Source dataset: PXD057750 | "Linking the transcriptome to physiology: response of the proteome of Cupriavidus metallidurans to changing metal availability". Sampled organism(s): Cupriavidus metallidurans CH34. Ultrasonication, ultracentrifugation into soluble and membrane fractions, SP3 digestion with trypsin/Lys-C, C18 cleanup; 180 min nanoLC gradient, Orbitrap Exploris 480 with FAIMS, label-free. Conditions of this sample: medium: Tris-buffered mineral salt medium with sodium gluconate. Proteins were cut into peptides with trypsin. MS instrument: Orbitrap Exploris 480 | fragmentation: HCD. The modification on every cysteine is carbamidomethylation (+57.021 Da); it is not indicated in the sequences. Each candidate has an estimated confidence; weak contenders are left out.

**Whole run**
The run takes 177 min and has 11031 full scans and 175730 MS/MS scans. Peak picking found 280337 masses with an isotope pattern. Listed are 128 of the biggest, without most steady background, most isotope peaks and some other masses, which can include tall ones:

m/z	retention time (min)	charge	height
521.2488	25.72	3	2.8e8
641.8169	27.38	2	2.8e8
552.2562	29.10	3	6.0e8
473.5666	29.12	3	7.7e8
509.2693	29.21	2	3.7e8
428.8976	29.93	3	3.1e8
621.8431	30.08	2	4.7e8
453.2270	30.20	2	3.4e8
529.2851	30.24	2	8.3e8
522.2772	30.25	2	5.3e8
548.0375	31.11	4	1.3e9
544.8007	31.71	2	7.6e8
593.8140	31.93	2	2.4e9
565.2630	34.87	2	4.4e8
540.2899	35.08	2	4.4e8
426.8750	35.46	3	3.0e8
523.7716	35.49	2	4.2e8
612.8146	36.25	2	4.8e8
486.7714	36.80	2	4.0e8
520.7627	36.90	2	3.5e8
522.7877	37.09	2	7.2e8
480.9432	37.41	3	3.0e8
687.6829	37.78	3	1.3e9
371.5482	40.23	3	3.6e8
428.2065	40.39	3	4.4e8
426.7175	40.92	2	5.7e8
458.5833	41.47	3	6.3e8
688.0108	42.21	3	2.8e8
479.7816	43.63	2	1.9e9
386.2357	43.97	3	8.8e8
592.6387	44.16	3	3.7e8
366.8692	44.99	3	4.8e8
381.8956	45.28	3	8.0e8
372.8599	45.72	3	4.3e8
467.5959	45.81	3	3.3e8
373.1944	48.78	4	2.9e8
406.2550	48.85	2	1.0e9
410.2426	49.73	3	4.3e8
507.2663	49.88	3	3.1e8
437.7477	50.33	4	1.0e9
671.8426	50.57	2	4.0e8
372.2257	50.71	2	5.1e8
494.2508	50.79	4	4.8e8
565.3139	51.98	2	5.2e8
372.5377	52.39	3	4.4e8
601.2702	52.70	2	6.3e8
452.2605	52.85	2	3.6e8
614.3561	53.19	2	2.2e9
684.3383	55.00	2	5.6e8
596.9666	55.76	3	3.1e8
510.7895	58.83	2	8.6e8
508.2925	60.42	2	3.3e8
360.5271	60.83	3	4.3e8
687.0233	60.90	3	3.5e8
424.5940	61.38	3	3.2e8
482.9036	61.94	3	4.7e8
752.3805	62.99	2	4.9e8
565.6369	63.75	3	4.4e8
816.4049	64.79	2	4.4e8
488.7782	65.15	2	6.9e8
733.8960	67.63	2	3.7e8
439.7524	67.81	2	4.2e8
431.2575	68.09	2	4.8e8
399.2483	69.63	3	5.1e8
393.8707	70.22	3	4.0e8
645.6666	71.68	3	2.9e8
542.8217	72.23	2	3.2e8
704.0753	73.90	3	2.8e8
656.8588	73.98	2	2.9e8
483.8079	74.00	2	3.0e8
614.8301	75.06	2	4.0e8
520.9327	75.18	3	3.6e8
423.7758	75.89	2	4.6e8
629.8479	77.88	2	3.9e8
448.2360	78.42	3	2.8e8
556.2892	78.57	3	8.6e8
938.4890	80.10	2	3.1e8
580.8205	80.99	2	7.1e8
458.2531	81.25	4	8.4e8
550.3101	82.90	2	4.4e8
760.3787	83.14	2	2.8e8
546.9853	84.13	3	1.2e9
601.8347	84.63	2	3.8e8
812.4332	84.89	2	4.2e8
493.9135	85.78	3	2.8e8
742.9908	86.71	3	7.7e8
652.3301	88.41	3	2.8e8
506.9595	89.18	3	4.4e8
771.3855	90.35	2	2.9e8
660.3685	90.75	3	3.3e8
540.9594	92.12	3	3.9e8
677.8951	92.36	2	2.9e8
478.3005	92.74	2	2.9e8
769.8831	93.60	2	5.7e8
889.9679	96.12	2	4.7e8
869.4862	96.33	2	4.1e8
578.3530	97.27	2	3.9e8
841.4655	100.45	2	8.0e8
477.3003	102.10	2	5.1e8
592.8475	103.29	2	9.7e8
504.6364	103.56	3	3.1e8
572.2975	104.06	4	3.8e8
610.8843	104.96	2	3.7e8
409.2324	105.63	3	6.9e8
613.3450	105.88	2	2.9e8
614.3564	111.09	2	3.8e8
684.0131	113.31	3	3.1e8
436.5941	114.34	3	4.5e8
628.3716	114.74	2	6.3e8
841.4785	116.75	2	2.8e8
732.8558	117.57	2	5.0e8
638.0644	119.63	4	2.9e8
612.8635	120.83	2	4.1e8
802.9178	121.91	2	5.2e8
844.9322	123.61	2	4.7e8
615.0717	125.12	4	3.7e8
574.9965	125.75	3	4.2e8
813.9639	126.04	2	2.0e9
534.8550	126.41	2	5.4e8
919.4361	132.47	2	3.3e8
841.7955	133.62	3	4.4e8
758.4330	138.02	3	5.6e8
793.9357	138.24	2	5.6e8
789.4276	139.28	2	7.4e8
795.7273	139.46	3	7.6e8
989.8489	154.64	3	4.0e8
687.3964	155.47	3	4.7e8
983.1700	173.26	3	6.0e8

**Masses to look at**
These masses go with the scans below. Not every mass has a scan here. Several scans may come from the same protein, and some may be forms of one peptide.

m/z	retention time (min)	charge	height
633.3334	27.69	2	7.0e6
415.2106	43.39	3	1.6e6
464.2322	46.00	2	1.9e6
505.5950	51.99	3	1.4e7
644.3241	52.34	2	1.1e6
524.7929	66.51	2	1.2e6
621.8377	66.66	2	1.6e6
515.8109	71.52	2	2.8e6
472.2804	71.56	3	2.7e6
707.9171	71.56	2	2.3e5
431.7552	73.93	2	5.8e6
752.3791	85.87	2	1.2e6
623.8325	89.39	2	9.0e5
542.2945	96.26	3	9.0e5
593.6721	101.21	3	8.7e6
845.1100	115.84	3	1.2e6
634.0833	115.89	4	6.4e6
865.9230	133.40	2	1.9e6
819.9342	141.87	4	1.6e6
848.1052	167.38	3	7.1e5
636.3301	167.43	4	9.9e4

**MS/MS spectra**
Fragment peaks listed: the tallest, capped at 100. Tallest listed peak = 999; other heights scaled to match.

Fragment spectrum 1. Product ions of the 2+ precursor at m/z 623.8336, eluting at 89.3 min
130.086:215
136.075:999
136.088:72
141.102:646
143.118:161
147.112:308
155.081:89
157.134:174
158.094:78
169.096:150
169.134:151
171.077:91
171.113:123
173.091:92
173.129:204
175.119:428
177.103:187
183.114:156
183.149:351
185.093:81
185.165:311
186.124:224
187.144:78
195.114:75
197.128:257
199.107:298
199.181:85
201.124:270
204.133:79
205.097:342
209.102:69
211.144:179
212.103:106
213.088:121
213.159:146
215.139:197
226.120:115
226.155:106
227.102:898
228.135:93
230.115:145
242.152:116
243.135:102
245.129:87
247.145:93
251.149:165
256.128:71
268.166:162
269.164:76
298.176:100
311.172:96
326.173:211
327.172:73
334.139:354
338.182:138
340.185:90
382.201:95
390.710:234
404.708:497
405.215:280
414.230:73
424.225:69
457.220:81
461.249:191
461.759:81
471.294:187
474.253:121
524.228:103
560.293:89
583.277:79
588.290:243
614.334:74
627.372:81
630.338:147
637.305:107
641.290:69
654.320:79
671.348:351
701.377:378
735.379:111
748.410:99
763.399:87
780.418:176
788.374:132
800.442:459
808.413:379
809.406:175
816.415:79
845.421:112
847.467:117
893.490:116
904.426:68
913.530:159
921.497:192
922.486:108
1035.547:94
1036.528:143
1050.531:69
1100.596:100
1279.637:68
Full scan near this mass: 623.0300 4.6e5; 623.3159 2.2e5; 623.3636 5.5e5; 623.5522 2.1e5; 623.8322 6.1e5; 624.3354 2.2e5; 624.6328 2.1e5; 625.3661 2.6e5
Peaks accounted for: y1 (175.119), y4 (474.253), y5 (588.290), y6 (701.377), y7 (800.442), y8 (913.530), b2 (205.097), b3 (334.139), y1-NH3 (158.094), y4-NH3 (457.220), a2 (177.103)
Possible sequences: {"FGEIVINPAMR": "confident"}
Protein: Transcriptional regulator, TetR/AcrR family (Rmet_4372, Q1LF39)

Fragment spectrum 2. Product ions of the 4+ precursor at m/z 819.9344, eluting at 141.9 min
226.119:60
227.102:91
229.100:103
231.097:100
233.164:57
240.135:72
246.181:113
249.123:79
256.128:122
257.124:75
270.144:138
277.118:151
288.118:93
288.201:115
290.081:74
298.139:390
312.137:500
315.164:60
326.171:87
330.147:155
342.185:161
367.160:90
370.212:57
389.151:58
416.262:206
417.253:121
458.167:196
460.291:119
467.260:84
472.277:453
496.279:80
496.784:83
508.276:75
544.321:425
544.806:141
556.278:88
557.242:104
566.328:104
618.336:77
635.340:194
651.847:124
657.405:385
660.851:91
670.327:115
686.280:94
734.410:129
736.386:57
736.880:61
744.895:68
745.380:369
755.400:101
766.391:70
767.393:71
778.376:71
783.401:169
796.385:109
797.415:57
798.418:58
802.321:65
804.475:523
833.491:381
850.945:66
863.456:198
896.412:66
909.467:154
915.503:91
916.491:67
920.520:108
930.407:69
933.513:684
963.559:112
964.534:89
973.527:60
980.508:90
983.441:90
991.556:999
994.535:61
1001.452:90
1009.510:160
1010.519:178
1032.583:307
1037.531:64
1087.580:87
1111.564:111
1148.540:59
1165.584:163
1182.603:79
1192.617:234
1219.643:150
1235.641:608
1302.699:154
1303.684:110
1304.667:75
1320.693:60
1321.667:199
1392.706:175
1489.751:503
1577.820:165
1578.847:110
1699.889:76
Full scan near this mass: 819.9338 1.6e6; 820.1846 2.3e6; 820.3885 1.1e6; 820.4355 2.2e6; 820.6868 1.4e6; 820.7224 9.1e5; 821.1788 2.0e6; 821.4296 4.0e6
Peaks accounted for: y2 (288.201), y3 (416.262), y4 (544.321), y5 (657.405), y6 (804.475), y7 (933.513), y7^2 (467.260), y8 (1032.583), y9 (1192.617), y10 (1321.667), y11 (1392.706), y12 (1489.751), y12^2 (745.380), y14 (1699.889), b5 (566.328), b9 (920.520), b10 (991.556), b10^2 (496.279), b11^2 (544.806), b12 (1219.643), b13 (1320.693), b13^2 (660.851), b16 (1577.820), y7-H2O (915.503), y7-NH3 (916.491), y8-NH3^2 (508.276), y12-H2O^2 (736.386), b10-H2O (973.527), b13-H2O (1302.699), b13-H2O^2 (651.847), b15-H2O^2 (744.895), a10 (963.559), internal GAP (226.119), internal PM (229.100), internal EF-CO (249.123), internal SAP (256.128), internal QQ (257.124), internal EF (277.118), internal EC (290.081), internal PAE (298.139), internal PMT-H2O (312.137), internal PMT (330.147), internal ECV (389.151), internal PAEC (458.167), internal PAECV (557.242), internal PAECVE (686.280), b10^2 M+1 (496.784)
Possible sequences: {"LTLTHPVTGAPMTVSAPLPAECVEFLQQLR": "confident"}
Protein: Pseudouridine synthase (rluC, Q1LKL0)
Looks chimeric with: TEGVADDELAFEATFEVYPEVK (3+, m/z 820.39): b2 (231.097), y2 (246.181), b3 (288.118), y4 (472.277), y5 (635.340), y6 (734.410), y7 (863.456), b9 (930.407), y8 (1010.519), y9 (1111.564), y10 (1182.603)

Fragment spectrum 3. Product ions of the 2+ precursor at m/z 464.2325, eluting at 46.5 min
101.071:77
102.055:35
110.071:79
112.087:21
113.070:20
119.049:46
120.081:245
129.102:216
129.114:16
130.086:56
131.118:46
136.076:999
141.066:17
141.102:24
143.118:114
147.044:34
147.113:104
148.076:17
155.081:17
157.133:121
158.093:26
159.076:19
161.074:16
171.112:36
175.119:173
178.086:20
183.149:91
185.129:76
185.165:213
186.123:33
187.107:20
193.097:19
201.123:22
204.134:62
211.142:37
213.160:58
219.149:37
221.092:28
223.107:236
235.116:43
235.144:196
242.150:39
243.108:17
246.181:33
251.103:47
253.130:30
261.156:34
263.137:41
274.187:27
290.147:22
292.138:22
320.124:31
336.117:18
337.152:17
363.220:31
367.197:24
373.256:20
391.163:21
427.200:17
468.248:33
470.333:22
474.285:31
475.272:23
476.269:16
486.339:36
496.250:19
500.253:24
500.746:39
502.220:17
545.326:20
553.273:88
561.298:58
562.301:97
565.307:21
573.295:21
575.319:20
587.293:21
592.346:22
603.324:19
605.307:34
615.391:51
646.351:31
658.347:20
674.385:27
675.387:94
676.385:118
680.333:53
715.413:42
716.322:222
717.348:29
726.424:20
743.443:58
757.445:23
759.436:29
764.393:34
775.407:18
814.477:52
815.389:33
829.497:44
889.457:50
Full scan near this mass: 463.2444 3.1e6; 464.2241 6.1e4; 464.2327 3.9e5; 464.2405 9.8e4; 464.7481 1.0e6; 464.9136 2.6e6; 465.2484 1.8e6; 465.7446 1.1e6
Peaks accounted for: y1 (147.113), y2 (261.156), y5 (592.346), y7 (764.393), b2 (221.092), b3 (336.117), y1-H2O (129.102), y1-NH3 (130.086), y5-NH3 (575.319), a2 (193.097), internal GDF (320.124), internal GDFA (391.163), Imm-F (120.081), Imm-Y (136.076)
Possible sequences: {"YGDFALNK": "confident"}
Protein: Pseudouridine synthase (rluC, Q1LKL0)
Looks chimeric with: LAQELVVR (2+, m/z 464.28): y1 (175.119), b2 (185.129), y2 (274.187), y3 (373.256), y4 (486.339), y6 (743.443), y7 (814.477)

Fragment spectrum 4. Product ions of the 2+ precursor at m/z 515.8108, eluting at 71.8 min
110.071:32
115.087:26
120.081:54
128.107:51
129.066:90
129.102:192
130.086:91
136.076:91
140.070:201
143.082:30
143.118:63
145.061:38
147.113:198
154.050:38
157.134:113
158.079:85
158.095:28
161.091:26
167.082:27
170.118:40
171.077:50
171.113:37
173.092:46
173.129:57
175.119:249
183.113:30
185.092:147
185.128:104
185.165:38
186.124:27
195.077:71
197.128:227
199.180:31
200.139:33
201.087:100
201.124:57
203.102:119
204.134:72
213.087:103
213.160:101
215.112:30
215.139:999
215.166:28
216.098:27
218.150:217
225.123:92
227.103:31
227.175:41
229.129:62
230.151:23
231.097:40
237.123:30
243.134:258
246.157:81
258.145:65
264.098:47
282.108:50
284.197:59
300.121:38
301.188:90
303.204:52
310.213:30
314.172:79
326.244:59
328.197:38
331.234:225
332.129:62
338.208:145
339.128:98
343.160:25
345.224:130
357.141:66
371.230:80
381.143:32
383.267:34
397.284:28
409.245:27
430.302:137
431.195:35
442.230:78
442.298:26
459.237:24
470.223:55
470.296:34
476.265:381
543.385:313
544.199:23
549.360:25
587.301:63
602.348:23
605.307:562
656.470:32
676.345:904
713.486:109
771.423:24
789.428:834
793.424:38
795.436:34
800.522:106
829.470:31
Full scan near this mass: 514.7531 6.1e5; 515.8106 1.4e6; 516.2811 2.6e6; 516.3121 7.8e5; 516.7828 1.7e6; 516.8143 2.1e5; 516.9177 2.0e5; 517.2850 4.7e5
Peaks accounted for: y1 (147.113), y2 (218.150), y3 (331.234), y4 (430.302), y5 (543.385), y6 (656.470), y7 (713.486), y8 (800.522), b2 (231.097), y1-H2O (129.102), y1-NH3 (130.086), y2-H2O (200.139), y2-NH3 (201.124), b2-H2O (213.087), b3-H2O (300.121), b4-H2O (357.141), b5-H2O (470.223), a2 (203.102)
Possible sequences: {"ETSGILVLAK": "confident"}
Protein: Pseudouridine synthase (rluC, Q1LKL0)
Looks chimeric with: EILAEMVAR (2+, m/z 516.28): y1 (175.119), b2 (243.134), y2 (246.157), y3 (345.224), y4 (476.265), y5 (605.307), y6 (676.345), y7 (789.428)

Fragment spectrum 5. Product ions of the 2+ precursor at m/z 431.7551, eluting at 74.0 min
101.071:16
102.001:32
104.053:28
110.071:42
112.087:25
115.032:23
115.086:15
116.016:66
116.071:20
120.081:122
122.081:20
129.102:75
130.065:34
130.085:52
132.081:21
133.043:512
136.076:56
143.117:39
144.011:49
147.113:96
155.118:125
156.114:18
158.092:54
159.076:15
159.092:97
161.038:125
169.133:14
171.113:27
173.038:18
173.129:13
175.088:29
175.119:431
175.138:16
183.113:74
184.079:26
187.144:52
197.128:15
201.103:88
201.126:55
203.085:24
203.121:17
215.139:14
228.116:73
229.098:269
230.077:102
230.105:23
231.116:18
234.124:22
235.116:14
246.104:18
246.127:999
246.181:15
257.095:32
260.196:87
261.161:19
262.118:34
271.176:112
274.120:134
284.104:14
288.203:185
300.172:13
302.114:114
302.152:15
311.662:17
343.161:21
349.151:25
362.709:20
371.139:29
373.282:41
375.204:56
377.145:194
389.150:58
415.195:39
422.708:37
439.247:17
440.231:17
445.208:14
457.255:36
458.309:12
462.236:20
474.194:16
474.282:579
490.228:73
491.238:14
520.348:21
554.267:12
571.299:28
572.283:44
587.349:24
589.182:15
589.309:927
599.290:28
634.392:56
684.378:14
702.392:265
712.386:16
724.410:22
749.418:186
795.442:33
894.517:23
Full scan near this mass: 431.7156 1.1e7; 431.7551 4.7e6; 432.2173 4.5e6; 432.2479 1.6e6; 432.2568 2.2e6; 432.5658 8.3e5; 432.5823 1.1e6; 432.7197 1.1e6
Peaks accounted for: y1 (147.113), y2 (260.196), y3 (373.282), y4 (520.348), y5 (634.392), y6 (749.418), b3 (343.161), b4 (490.228), y1-H2O (129.102), y1-NH3 (130.085), a2 (201.126), a4 (462.236), Imm-F (120.081)
Possible sequences: {"IDNFLLK": "fairly confident"}
Protein: Pseudouridine synthase (rluC, Q1LKL0)
Looks chimeric with: VAMVVAHELGIR (3+, m/z 432.25): b2 (171.113), y1 (175.119), y2 (288.203), b3 (302.152), y4 (458.309), y5 (587.349), y6 (724.410), y7 (795.442), y8 (894.517)

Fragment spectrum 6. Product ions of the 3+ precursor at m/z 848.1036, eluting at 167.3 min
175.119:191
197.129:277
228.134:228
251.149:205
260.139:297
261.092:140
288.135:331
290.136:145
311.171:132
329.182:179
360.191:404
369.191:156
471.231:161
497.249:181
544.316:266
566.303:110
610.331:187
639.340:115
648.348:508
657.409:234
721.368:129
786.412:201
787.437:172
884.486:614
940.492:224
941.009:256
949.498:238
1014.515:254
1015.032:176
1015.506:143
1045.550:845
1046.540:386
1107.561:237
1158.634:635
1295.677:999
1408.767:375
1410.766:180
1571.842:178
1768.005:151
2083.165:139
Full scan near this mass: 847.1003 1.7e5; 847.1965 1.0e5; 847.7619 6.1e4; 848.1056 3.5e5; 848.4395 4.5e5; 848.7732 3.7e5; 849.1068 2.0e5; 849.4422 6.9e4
Peaks accounted for: y1 (175.119), y5 (544.316), y6 (657.409), y9 (1045.550), y10 (1158.634), y11 (1295.677), y11^2 (648.348), y12 (1408.767), y13 (1571.842), y13^2 (786.412), y15^2 (884.486), y17^2 (1014.515), y18^2 (1107.561), b3 (228.134), b4 (329.182), y11-H2O^2 (639.340), y16-NH3^2 (940.492), b4-H2O (311.171), b5-H2O (497.249), internal PV (197.129), internal LH (251.149), internal TW-CO (260.139), internal ME (261.092), internal TW (288.135), internal PVY (360.191), internal PVYLH (610.331)
Possible sequences: {"GVATWMEPVYLHLCEVIAQGLR": "confident"}
Protein: BPL/LPL catalytic domain-containing protein (Rmet_5934, Q1LAN3)

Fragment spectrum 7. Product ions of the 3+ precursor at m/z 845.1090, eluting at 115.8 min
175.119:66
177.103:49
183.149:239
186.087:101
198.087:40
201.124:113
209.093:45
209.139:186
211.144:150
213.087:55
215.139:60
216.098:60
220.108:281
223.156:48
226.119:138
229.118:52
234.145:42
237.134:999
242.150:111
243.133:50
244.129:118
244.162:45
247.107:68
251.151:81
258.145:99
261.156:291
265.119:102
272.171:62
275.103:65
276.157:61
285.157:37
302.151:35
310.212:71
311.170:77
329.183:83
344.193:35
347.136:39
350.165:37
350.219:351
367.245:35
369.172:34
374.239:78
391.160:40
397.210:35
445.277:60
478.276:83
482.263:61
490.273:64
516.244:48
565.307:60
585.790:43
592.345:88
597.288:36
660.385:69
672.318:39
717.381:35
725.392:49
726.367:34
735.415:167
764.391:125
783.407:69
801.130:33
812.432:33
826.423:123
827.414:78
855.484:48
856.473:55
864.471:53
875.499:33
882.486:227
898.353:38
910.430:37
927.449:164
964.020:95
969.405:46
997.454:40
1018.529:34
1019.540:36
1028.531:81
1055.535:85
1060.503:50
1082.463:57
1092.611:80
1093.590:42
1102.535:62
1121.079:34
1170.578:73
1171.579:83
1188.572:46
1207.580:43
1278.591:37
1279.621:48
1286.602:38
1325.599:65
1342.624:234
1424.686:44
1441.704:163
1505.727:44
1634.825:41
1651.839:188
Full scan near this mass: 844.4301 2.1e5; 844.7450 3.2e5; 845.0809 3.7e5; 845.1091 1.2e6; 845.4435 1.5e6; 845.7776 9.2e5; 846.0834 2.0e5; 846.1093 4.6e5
Relative to scan 3, the neutral mass is about 1605.85 Da heavier. Recurring here: that scan's y2, y5 and y7.
Peaks accounted for: y2 (261.156), y3 (374.239), y4 (445.277), y5 (592.345), y7 (764.391), y8 (927.449), y9 (1055.535), y10 (1170.578), y10^2 (585.790), y12 (1342.624), y13 (1441.704), y15 (1651.839), y15^2 (826.423), y19^2 (1028.531), b2 (237.134), b3 (350.219), b4 (478.276), b5 (565.307), b7 (735.415), b8 (882.486), b9^2 (490.273), b10 (1092.611), y2-NH3 (244.129), y8-NH3 (910.430), y12-NH3 (1325.599), y13-NH3 (1424.686), y15-NH3 (1634.825), b6-H2O (660.385), b8-H2O (864.471), a2 (209.139), internal PI-CO (183.149), internal QS-H2O (198.087), internal SI (201.124), internal PI (211.144), internal QS (216.098), internal HL-CO (223.156), internal LQ (242.150), internal HL (251.151), internal SIG (258.145), internal GFP (302.151), internal PIV (310.212), internal LQS-H2O (311.170), internal LQS (329.183), internal GDFA (391.160), internal PIVGD (482.263), internal PIVGDD (597.288), y10 M+1 (1171.579)
Possible sequences: {"VHLQSIGFPIVGDDKYGDFALNK": "confident"}
Protein: Pseudouridine synthase (rluC, Q1LKL0)

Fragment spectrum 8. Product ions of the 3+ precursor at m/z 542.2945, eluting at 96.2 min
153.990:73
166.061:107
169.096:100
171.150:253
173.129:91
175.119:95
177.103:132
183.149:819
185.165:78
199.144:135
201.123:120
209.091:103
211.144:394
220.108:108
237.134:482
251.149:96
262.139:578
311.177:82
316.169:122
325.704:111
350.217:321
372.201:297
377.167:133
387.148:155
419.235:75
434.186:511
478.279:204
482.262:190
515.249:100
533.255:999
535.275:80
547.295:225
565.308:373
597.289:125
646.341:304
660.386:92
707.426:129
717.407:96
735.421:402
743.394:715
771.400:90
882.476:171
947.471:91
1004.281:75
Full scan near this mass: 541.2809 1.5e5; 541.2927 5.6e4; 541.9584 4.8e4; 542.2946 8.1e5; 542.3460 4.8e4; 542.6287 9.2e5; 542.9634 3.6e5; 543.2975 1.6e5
Against scan 7, this peptide measures about 908.44 Da lighter. The peaks in common include that scan's b2, b3, b4, b5, b7 and b8. Moved by the same mass, divided by the ion's charge: scan 7's y10 to 262.139 (y2 here), y12 to 434.186 (y4 here), y13 to 533.255 (y5 here), y15 to 743.394 (y7 here), y15^2 to 372.201 (y7^2 here).
Peaks accounted for: y2 (262.139), y3 (377.167), y4 (434.186), y5 (533.255), y6 (646.341), y7 (743.394), y7^2 (372.201), y9 (947.471), b2 (237.134), b3 (350.217), b4 (478.279), b5 (565.308), b7 (735.421), b8 (882.476), y5-H2O (515.249), b5-H2O (547.295), b6-H2O (660.386), b7-H2O (717.407), internal SI-CO (173.129), internal PI-CO (183.149), internal SI (201.123), internal PI (211.144), internal HL (251.149), internal VGDD (387.148), internal PIVGD (482.262), internal PIVGDD (597.289)
Possible sequences: {"VHLQSIGFPIVGDDK": "confident"}
Protein: Pseudouridine synthase (rluC, Q1LKL0)

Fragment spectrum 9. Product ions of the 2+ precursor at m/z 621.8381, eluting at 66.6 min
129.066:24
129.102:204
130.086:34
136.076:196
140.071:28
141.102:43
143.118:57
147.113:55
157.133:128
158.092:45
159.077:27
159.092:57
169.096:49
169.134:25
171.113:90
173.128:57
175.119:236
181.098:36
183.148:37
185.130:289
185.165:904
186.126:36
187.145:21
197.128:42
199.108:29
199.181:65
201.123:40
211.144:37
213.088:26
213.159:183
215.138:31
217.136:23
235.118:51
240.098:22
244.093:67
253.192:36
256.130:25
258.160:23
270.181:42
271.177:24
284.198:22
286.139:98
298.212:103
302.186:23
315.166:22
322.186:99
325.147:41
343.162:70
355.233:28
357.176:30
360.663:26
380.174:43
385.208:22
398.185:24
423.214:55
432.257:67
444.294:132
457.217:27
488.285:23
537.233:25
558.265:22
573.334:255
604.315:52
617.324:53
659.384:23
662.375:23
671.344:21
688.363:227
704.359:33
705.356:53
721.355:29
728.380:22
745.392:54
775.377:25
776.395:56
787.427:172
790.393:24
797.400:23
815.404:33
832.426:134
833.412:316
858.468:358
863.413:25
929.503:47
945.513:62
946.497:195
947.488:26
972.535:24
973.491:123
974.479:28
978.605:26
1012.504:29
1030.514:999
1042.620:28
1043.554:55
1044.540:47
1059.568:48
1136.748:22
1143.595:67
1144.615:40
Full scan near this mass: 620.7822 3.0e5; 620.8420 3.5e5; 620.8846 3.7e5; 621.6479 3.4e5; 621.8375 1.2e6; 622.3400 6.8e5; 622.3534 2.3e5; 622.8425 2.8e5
Peaks accounted for: y1 (175.119), y4 (444.294), y5 (573.334), y6 (688.363), y7 (787.427), y8 (858.468), y9 (973.491), y10 (1030.514), y11 (1143.595), b2 (213.159), b3 (270.181), b4 (385.208), y1-NH3 (158.092), y2-NH3 (271.177), y10-H2O (1012.504), a2 (185.165), internal IG-CO (143.118), internal IG (171.113), internal GDA (244.093), internal IGD (286.139), internal GDAV (343.162), internal IGDA (357.176)
Possible sequences: {"VIGDAVDEGVLR": "confident"}
Protein: Transcriptional regulator, TetR/AcrR family (Rmet_4372, Q1LF39)

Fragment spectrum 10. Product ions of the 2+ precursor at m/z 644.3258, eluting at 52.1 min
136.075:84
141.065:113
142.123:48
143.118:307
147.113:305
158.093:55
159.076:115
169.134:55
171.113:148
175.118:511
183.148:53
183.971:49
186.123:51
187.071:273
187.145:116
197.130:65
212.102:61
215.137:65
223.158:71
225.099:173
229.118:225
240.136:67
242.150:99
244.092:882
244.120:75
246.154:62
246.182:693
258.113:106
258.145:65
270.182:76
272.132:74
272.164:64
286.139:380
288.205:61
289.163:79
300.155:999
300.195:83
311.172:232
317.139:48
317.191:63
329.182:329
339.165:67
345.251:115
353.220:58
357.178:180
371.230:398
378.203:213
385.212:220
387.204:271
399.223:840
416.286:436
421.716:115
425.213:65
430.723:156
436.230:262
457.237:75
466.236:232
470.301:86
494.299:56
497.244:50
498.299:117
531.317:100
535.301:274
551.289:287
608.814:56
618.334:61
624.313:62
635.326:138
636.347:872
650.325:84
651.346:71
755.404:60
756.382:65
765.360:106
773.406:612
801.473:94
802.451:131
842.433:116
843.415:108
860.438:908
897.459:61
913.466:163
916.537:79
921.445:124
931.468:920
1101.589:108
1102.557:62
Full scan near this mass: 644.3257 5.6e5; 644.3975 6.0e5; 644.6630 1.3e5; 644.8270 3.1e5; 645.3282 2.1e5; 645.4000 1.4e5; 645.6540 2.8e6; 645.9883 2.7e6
Peaks accounted for: y1 (175.118), y2 (289.163), y3 (436.230), y4 (535.301), y5 (636.347), y6 (773.406), y6^2 (387.204), y7 (860.438), y7^2 (430.723), y8 (931.468), y8^2 (466.236), y10 (1101.589), y10^2 (551.289), y11^2 (608.814), b2 (187.071), b3 (244.092), b4 (357.178), y1-NH3 (158.093), y2-NH3 (272.132), y5-H2O (618.334), y6-H2O (755.404), y6-NH3 (756.382), y6-H2O^2 (378.203), y7-H2O (842.433), y7-NH3 (843.415), y7-H2O^2 (421.716), y8-H2O (913.466), y8-H2O^2 (457.237), b4-H2O (339.165), b6-H2O (497.244), a2 (159.076), a4 (329.182), precursor-H2O^2 (635.326), internal GL-CO (143.118), internal GL (171.113), internal SH (225.099), internal GLA (242.150), internal DGL (286.139), internal SHTV (425.213)
Possible sequences: {"ADGLASHTVFNR": "confident"}
Protein: Pseudouridine synthase (rluC, Q1LKL0)

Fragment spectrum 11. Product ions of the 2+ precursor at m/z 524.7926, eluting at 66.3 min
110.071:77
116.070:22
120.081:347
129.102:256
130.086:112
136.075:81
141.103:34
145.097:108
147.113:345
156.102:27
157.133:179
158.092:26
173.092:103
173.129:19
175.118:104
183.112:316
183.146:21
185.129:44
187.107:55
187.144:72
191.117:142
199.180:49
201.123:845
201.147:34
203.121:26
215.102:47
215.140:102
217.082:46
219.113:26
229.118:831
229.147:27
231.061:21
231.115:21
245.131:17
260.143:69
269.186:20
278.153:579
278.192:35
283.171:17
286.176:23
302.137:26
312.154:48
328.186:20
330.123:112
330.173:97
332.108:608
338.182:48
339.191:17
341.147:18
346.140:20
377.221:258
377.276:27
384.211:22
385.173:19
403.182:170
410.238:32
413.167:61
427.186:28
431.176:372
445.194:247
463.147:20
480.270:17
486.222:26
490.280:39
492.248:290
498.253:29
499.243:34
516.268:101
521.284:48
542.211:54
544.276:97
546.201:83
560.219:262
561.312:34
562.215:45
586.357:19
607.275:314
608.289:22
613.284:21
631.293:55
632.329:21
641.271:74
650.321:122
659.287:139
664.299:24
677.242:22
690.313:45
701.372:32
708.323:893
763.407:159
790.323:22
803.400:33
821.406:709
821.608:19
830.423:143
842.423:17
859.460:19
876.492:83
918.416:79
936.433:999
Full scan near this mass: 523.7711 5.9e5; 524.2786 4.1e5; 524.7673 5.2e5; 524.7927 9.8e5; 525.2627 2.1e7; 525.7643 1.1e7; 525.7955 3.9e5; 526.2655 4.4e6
Peaks accounted for: y1 (175.118), y4 (521.284), y5 (650.321), y6 (763.407), y7 (876.492), b2 (173.092), b3 (286.176), y1-NH3 (158.092), y7-NH3 (859.460), a2 (145.097), Imm-F (120.081)
Possible sequences: {"TAIIEQAFR": "tentative"}
Protein: Transcriptional regulator, TetR/AcrR family (Rmet_4372, Q1LF39), if the peptide is right
Looks chimeric with: IDITDDVMK (2+, m/z 525.26): y1 (147.113), b2 (229.118), y2 (278.153), y3 (377.221), y4 (492.248), y5 (607.275), y6 (708.323), y7 (821.406), y8 (936.433)

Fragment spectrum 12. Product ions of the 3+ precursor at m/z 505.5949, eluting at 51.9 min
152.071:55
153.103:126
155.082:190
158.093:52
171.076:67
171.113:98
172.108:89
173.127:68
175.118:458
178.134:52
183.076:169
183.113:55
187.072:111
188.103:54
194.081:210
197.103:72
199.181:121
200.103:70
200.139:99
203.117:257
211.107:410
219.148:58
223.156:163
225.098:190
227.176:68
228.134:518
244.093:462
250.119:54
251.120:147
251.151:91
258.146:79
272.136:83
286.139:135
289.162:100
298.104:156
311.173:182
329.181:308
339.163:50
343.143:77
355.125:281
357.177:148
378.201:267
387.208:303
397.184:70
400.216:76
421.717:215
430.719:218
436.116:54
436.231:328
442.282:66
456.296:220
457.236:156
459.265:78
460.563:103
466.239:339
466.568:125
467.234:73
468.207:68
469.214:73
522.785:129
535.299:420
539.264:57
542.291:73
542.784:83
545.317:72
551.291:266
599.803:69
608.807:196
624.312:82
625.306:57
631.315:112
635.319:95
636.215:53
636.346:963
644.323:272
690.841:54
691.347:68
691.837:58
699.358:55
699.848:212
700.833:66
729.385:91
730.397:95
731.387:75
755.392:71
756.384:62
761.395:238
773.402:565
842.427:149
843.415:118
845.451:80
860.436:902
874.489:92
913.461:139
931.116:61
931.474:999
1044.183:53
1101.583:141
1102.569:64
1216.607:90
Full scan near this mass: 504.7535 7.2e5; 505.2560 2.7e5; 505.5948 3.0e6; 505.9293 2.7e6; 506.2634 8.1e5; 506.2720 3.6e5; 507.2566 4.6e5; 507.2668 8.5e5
Relative to scan 10, the neutral mass is about 227.13 Da heavier. Recurring here: scan 10's y6^2, y7, y7^2, y8, y8^2, y10, y10^2 and y11^2.
Peaks accounted for: y1 (175.118), y2 (289.162), y3 (436.231), y4 (535.299), y5 (636.346), y6 (773.402), y6^2 (387.208), y7 (860.436), y7^2 (430.719), y8 (931.474), y8^2 (466.239), y9^2 (522.785), y10 (1101.583), y10^2 (551.291), y11 (1216.607), y11^2 (608.807), y12^2 (644.323), b2 (228.134), y1-NH3 (158.093), y2-NH3 (272.136), y6-H2O (755.392), y6-NH3 (756.384), y6-H2O^2 (378.201), y7-H2O (842.427), y7-NH3 (843.415), y7-H2O^2 (421.717), y8-H2O (913.461), y8-H2O^2 (457.236), y10-H2O^2 (542.291), y10-NH3^2 (542.784), y11-H2O^2 (599.803), y12-H2O^2 (635.319), y13-H2O^2 (699.358), y13-NH3^2 (699.848), b2-NH3 (211.107), a2 (200.139), internal GL (171.113), internal QA-CO (172.108), internal AD (187.072), internal SH-CO (197.103), internal QA (200.103), internal SH (225.098), internal ADG (244.093), internal DGL (286.139), internal GLAS (329.181), internal ADGL (357.177), internal ASHT (397.184)
Possible sequences: {"VQADGLASHTVFNR": "confident"}
Protein: Pseudouridine synthase (rluC, Q1LKL0)

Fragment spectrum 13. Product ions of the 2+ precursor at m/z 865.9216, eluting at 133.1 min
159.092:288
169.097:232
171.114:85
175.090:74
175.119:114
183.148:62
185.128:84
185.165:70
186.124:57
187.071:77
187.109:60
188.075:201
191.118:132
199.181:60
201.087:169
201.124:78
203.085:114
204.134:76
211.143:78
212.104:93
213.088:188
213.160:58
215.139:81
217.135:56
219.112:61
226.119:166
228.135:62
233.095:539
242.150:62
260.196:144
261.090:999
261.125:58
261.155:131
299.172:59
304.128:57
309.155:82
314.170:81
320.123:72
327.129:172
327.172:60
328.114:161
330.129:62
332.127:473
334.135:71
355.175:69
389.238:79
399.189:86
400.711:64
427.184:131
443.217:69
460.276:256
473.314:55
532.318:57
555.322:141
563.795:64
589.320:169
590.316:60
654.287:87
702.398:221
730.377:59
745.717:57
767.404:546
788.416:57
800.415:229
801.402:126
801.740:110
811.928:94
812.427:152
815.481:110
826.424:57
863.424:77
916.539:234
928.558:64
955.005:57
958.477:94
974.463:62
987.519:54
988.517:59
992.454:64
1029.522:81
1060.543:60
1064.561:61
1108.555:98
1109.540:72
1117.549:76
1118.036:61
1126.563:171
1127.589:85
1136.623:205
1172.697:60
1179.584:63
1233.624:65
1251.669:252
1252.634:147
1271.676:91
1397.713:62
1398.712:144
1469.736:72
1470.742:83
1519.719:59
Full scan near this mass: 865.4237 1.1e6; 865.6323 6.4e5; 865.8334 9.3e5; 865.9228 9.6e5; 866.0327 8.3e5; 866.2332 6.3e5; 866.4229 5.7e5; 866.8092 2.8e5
Peaks accounted for: y2 (260.196), y3 (389.238), y4 (460.276), y5 (589.320), y6 (702.398), y7 (815.481), y8 (916.539), y10 (1136.623), y11 (1251.669), y12 (1398.712), y13 (1469.736), b2 (261.090), b3 (332.127), y11-H2O (1233.624), a2 (233.095), a3 (304.128), internal LEA (314.170), internal FDG (320.123), internal EAE (330.129), y13 M+1 (1470.742)
Possible sequences: {"MEAFDGYTLLEAELK selected as M+1": "confident"}
Protein: Pseudouridine synthase (rluC, Q1LKL0)

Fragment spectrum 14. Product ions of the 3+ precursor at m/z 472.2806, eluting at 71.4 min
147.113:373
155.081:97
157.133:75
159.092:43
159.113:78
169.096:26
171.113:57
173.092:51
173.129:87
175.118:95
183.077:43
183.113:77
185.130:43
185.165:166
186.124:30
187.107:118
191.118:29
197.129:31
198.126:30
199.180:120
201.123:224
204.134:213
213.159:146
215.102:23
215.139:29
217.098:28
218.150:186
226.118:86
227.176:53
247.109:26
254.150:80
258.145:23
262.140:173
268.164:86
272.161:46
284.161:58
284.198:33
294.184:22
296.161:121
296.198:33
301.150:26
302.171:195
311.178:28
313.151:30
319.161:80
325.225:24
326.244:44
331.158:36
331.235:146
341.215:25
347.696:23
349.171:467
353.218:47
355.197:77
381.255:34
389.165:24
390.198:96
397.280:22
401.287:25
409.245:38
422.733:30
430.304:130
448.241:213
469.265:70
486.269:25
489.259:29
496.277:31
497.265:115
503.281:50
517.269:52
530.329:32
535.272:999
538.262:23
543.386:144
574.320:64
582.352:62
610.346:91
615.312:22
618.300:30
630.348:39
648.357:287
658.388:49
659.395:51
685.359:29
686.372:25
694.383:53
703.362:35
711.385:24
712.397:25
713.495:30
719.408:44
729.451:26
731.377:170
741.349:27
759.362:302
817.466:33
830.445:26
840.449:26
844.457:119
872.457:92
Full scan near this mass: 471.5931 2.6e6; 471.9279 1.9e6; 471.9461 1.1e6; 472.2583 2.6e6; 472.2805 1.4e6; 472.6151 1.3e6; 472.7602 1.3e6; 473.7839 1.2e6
Relative to scan 4, this peptide measures about 384.21 Da heavier. Shared peaks include that scan's y1, y2, y3, y4, y5 and y7. Moved by the same mass: scan 4's b2 to 615.312 (b5 here).
Peaks accounted for: y1 (147.113), y2 (218.150), y3 (331.235), y4 (430.304), y5 (543.386), y7 (713.495), b5 (615.312), b7 (759.362), b8 (872.457), b7-H2O (741.349), a2 (201.123), a8 (844.457)
Possible sequences: {"LDRETSGILVLAK": "confident"}
Protein: Pseudouridine synthase (rluC, Q1LKL0)

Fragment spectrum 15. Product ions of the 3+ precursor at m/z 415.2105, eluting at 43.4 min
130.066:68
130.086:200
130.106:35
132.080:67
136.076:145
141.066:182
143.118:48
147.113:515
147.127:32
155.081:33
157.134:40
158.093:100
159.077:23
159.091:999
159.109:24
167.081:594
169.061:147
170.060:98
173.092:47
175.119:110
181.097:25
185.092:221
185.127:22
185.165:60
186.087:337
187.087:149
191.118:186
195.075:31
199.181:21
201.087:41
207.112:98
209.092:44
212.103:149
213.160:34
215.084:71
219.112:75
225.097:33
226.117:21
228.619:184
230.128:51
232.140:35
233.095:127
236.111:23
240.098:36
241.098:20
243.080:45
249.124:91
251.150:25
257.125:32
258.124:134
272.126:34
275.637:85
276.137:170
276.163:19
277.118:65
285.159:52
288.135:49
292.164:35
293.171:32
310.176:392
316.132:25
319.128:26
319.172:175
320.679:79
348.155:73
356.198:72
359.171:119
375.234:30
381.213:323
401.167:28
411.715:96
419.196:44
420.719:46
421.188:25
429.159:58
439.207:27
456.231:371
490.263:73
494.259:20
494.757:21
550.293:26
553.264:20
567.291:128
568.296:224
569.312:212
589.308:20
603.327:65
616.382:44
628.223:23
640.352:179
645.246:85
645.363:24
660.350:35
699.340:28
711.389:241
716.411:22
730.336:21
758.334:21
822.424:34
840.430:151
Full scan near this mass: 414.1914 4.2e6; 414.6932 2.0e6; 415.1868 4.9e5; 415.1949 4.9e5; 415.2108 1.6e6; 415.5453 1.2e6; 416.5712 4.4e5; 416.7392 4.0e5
Peaks accounted for: y1 (175.119), y2 (232.140), y3 (319.172), y4 (456.231), y4^2 (228.619), y5 (569.312), y5^2 (285.159), y6 (640.352), y6^2 (320.679), y7 (711.389), y7^2 (356.198), y8 (840.430), y8^2 (420.719), b2 (186.087), b3 (257.125), y4-NH3 (439.207), y8-H2O (822.424), y8-H2O^2 (411.715), b2-NH3 (169.061), b3-NH3 (240.098), a2 (158.093), internal EAA (272.126), internal AFE (348.155)
Possible sequences: {"ANAFEAAIHSGR": "confident"}
Protein: BPL/LPL catalytic domain-containing protein (Rmet_5934, Q1LAN3)

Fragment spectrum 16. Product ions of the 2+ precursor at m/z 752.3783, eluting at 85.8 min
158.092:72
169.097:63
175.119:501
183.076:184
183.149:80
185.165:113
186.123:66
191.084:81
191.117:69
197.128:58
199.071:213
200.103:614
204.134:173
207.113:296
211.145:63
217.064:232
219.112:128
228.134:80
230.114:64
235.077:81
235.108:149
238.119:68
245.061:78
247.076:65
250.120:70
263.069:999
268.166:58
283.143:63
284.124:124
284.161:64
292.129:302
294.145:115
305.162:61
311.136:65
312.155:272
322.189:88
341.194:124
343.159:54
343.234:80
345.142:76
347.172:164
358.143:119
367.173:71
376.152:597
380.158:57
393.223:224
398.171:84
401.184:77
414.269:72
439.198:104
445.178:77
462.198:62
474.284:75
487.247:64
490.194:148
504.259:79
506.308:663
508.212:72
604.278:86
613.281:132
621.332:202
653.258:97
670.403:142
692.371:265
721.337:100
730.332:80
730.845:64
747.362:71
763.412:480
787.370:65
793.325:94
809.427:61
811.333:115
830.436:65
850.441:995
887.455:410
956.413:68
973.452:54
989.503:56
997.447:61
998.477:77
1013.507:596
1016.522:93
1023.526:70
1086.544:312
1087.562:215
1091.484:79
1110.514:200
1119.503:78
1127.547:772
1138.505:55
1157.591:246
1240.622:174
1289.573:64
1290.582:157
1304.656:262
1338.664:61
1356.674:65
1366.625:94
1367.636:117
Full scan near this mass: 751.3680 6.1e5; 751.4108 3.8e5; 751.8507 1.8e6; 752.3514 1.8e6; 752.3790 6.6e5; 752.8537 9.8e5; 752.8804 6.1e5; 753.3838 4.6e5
Peaks accounted for: y1 (175.119), y3 (474.284), y5 (670.403), y6 (830.436), y7 (887.455), y9 (1086.544), y10 (1157.591), y11 (1304.656), b2 (200.103), b3 (347.172), y1-NH3 (158.092), b2-NH3 (183.076), b4-NH3 (401.184)
Possible sequences: {"AQFAAQGCPVWLR": "confident"}
Protein: BPL/LPL catalytic domain-containing protein (Rmet_5934, Q1LAN3)
Looks chimeric with: M[Oxidation]DLNYSAADIAFR (2+, m/z 751.85): b2 (263.069), y2 (322.189), b3 (376.152), y3 (393.223), b4 (490.194), y4 (506.308), y5 (621.332), b5 (653.258), y6 (692.371), y7 (763.412), b7 (811.333), y8 (850.441), y9 (1013.507), y10 (1127.547)

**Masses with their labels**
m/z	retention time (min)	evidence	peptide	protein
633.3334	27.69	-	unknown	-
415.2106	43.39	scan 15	ANAFEAAIHSGR	BPL/LPL catalytic domain-containing protein (Q1LAN3)
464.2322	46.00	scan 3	YGDFALNK	rluC
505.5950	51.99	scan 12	VQADGLASHTVFNR	rluC
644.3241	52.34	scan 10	ADGLASHTVFNR	rluC
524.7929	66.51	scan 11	TAIIEQAFR (uncertain)	Transcriptional regulator, TetR/AcrR family (Q1LF39), if the peptide is right
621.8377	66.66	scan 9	VIGDAVDEGVLR	Transcriptional regulator, TetR/AcrR family (Q1LF39)
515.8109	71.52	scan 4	ETSGILVLAK	rluC
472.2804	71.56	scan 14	LDRETSGILVLAK	rluC
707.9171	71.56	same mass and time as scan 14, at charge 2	LDRETSGILVLAK	rluC
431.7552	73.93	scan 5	IDNFLLK	rluC
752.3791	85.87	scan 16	AQFAAQGCPVWLR	BPL/LPL catalytic domain-containing protein (Q1LAN3)
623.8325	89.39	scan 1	FGEIVINPAMR	Transcriptional regulator, TetR/AcrR family (Q1LF39)
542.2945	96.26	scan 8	VHLQSIGFPIVGDDK	rluC
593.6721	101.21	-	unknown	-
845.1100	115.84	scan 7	VHLQSIGFPIVGDDKYGDFALNK	rluC
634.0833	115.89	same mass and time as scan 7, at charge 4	VHLQSIGFPIVGDDKYGDFALNK	rluC
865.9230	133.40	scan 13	MEAFDGYTLLEAELK selected as M+1	rluC
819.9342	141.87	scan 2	LTLTHPVTGAPMTVSAPLPAECVEFLQQLR	rluC
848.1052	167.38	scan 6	GVATWMEPVYLHLCEVIAQGLR	BPL/LPL catalytic domain-containing protein (Q1LAN3)
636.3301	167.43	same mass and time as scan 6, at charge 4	GVATWMEPVYLHLCEVIAQGLR	BPL/LPL catalytic domain-containing protein (Q1LAN3)

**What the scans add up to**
- Scans 1 and 9: 2 peptides of Transcriptional regulator, TetR/AcrR family (Rmet_4372, Q1LF39). These scans cover residues 83-93 and 155-166 of its 224 residues. Scan 11 may belong here too.
- Scans 2, 3, 4, 5, 7, 8, 10, 12, 13 and 14: 10 peptides of Pseudouridine synthase (rluC, Q1LKL0). These scans cover residues 37-43, 154-166, 220-248, 257-279 and 300-329 of its 338 residues.
- Scans 6, 15 and 16: 3 peptides of BPL/LPL catalytic domain-containing protein (Rmet_5934, Q1LAN3). These scans cover residues 59-71, 96-117 and 193-204 of its 246 residues.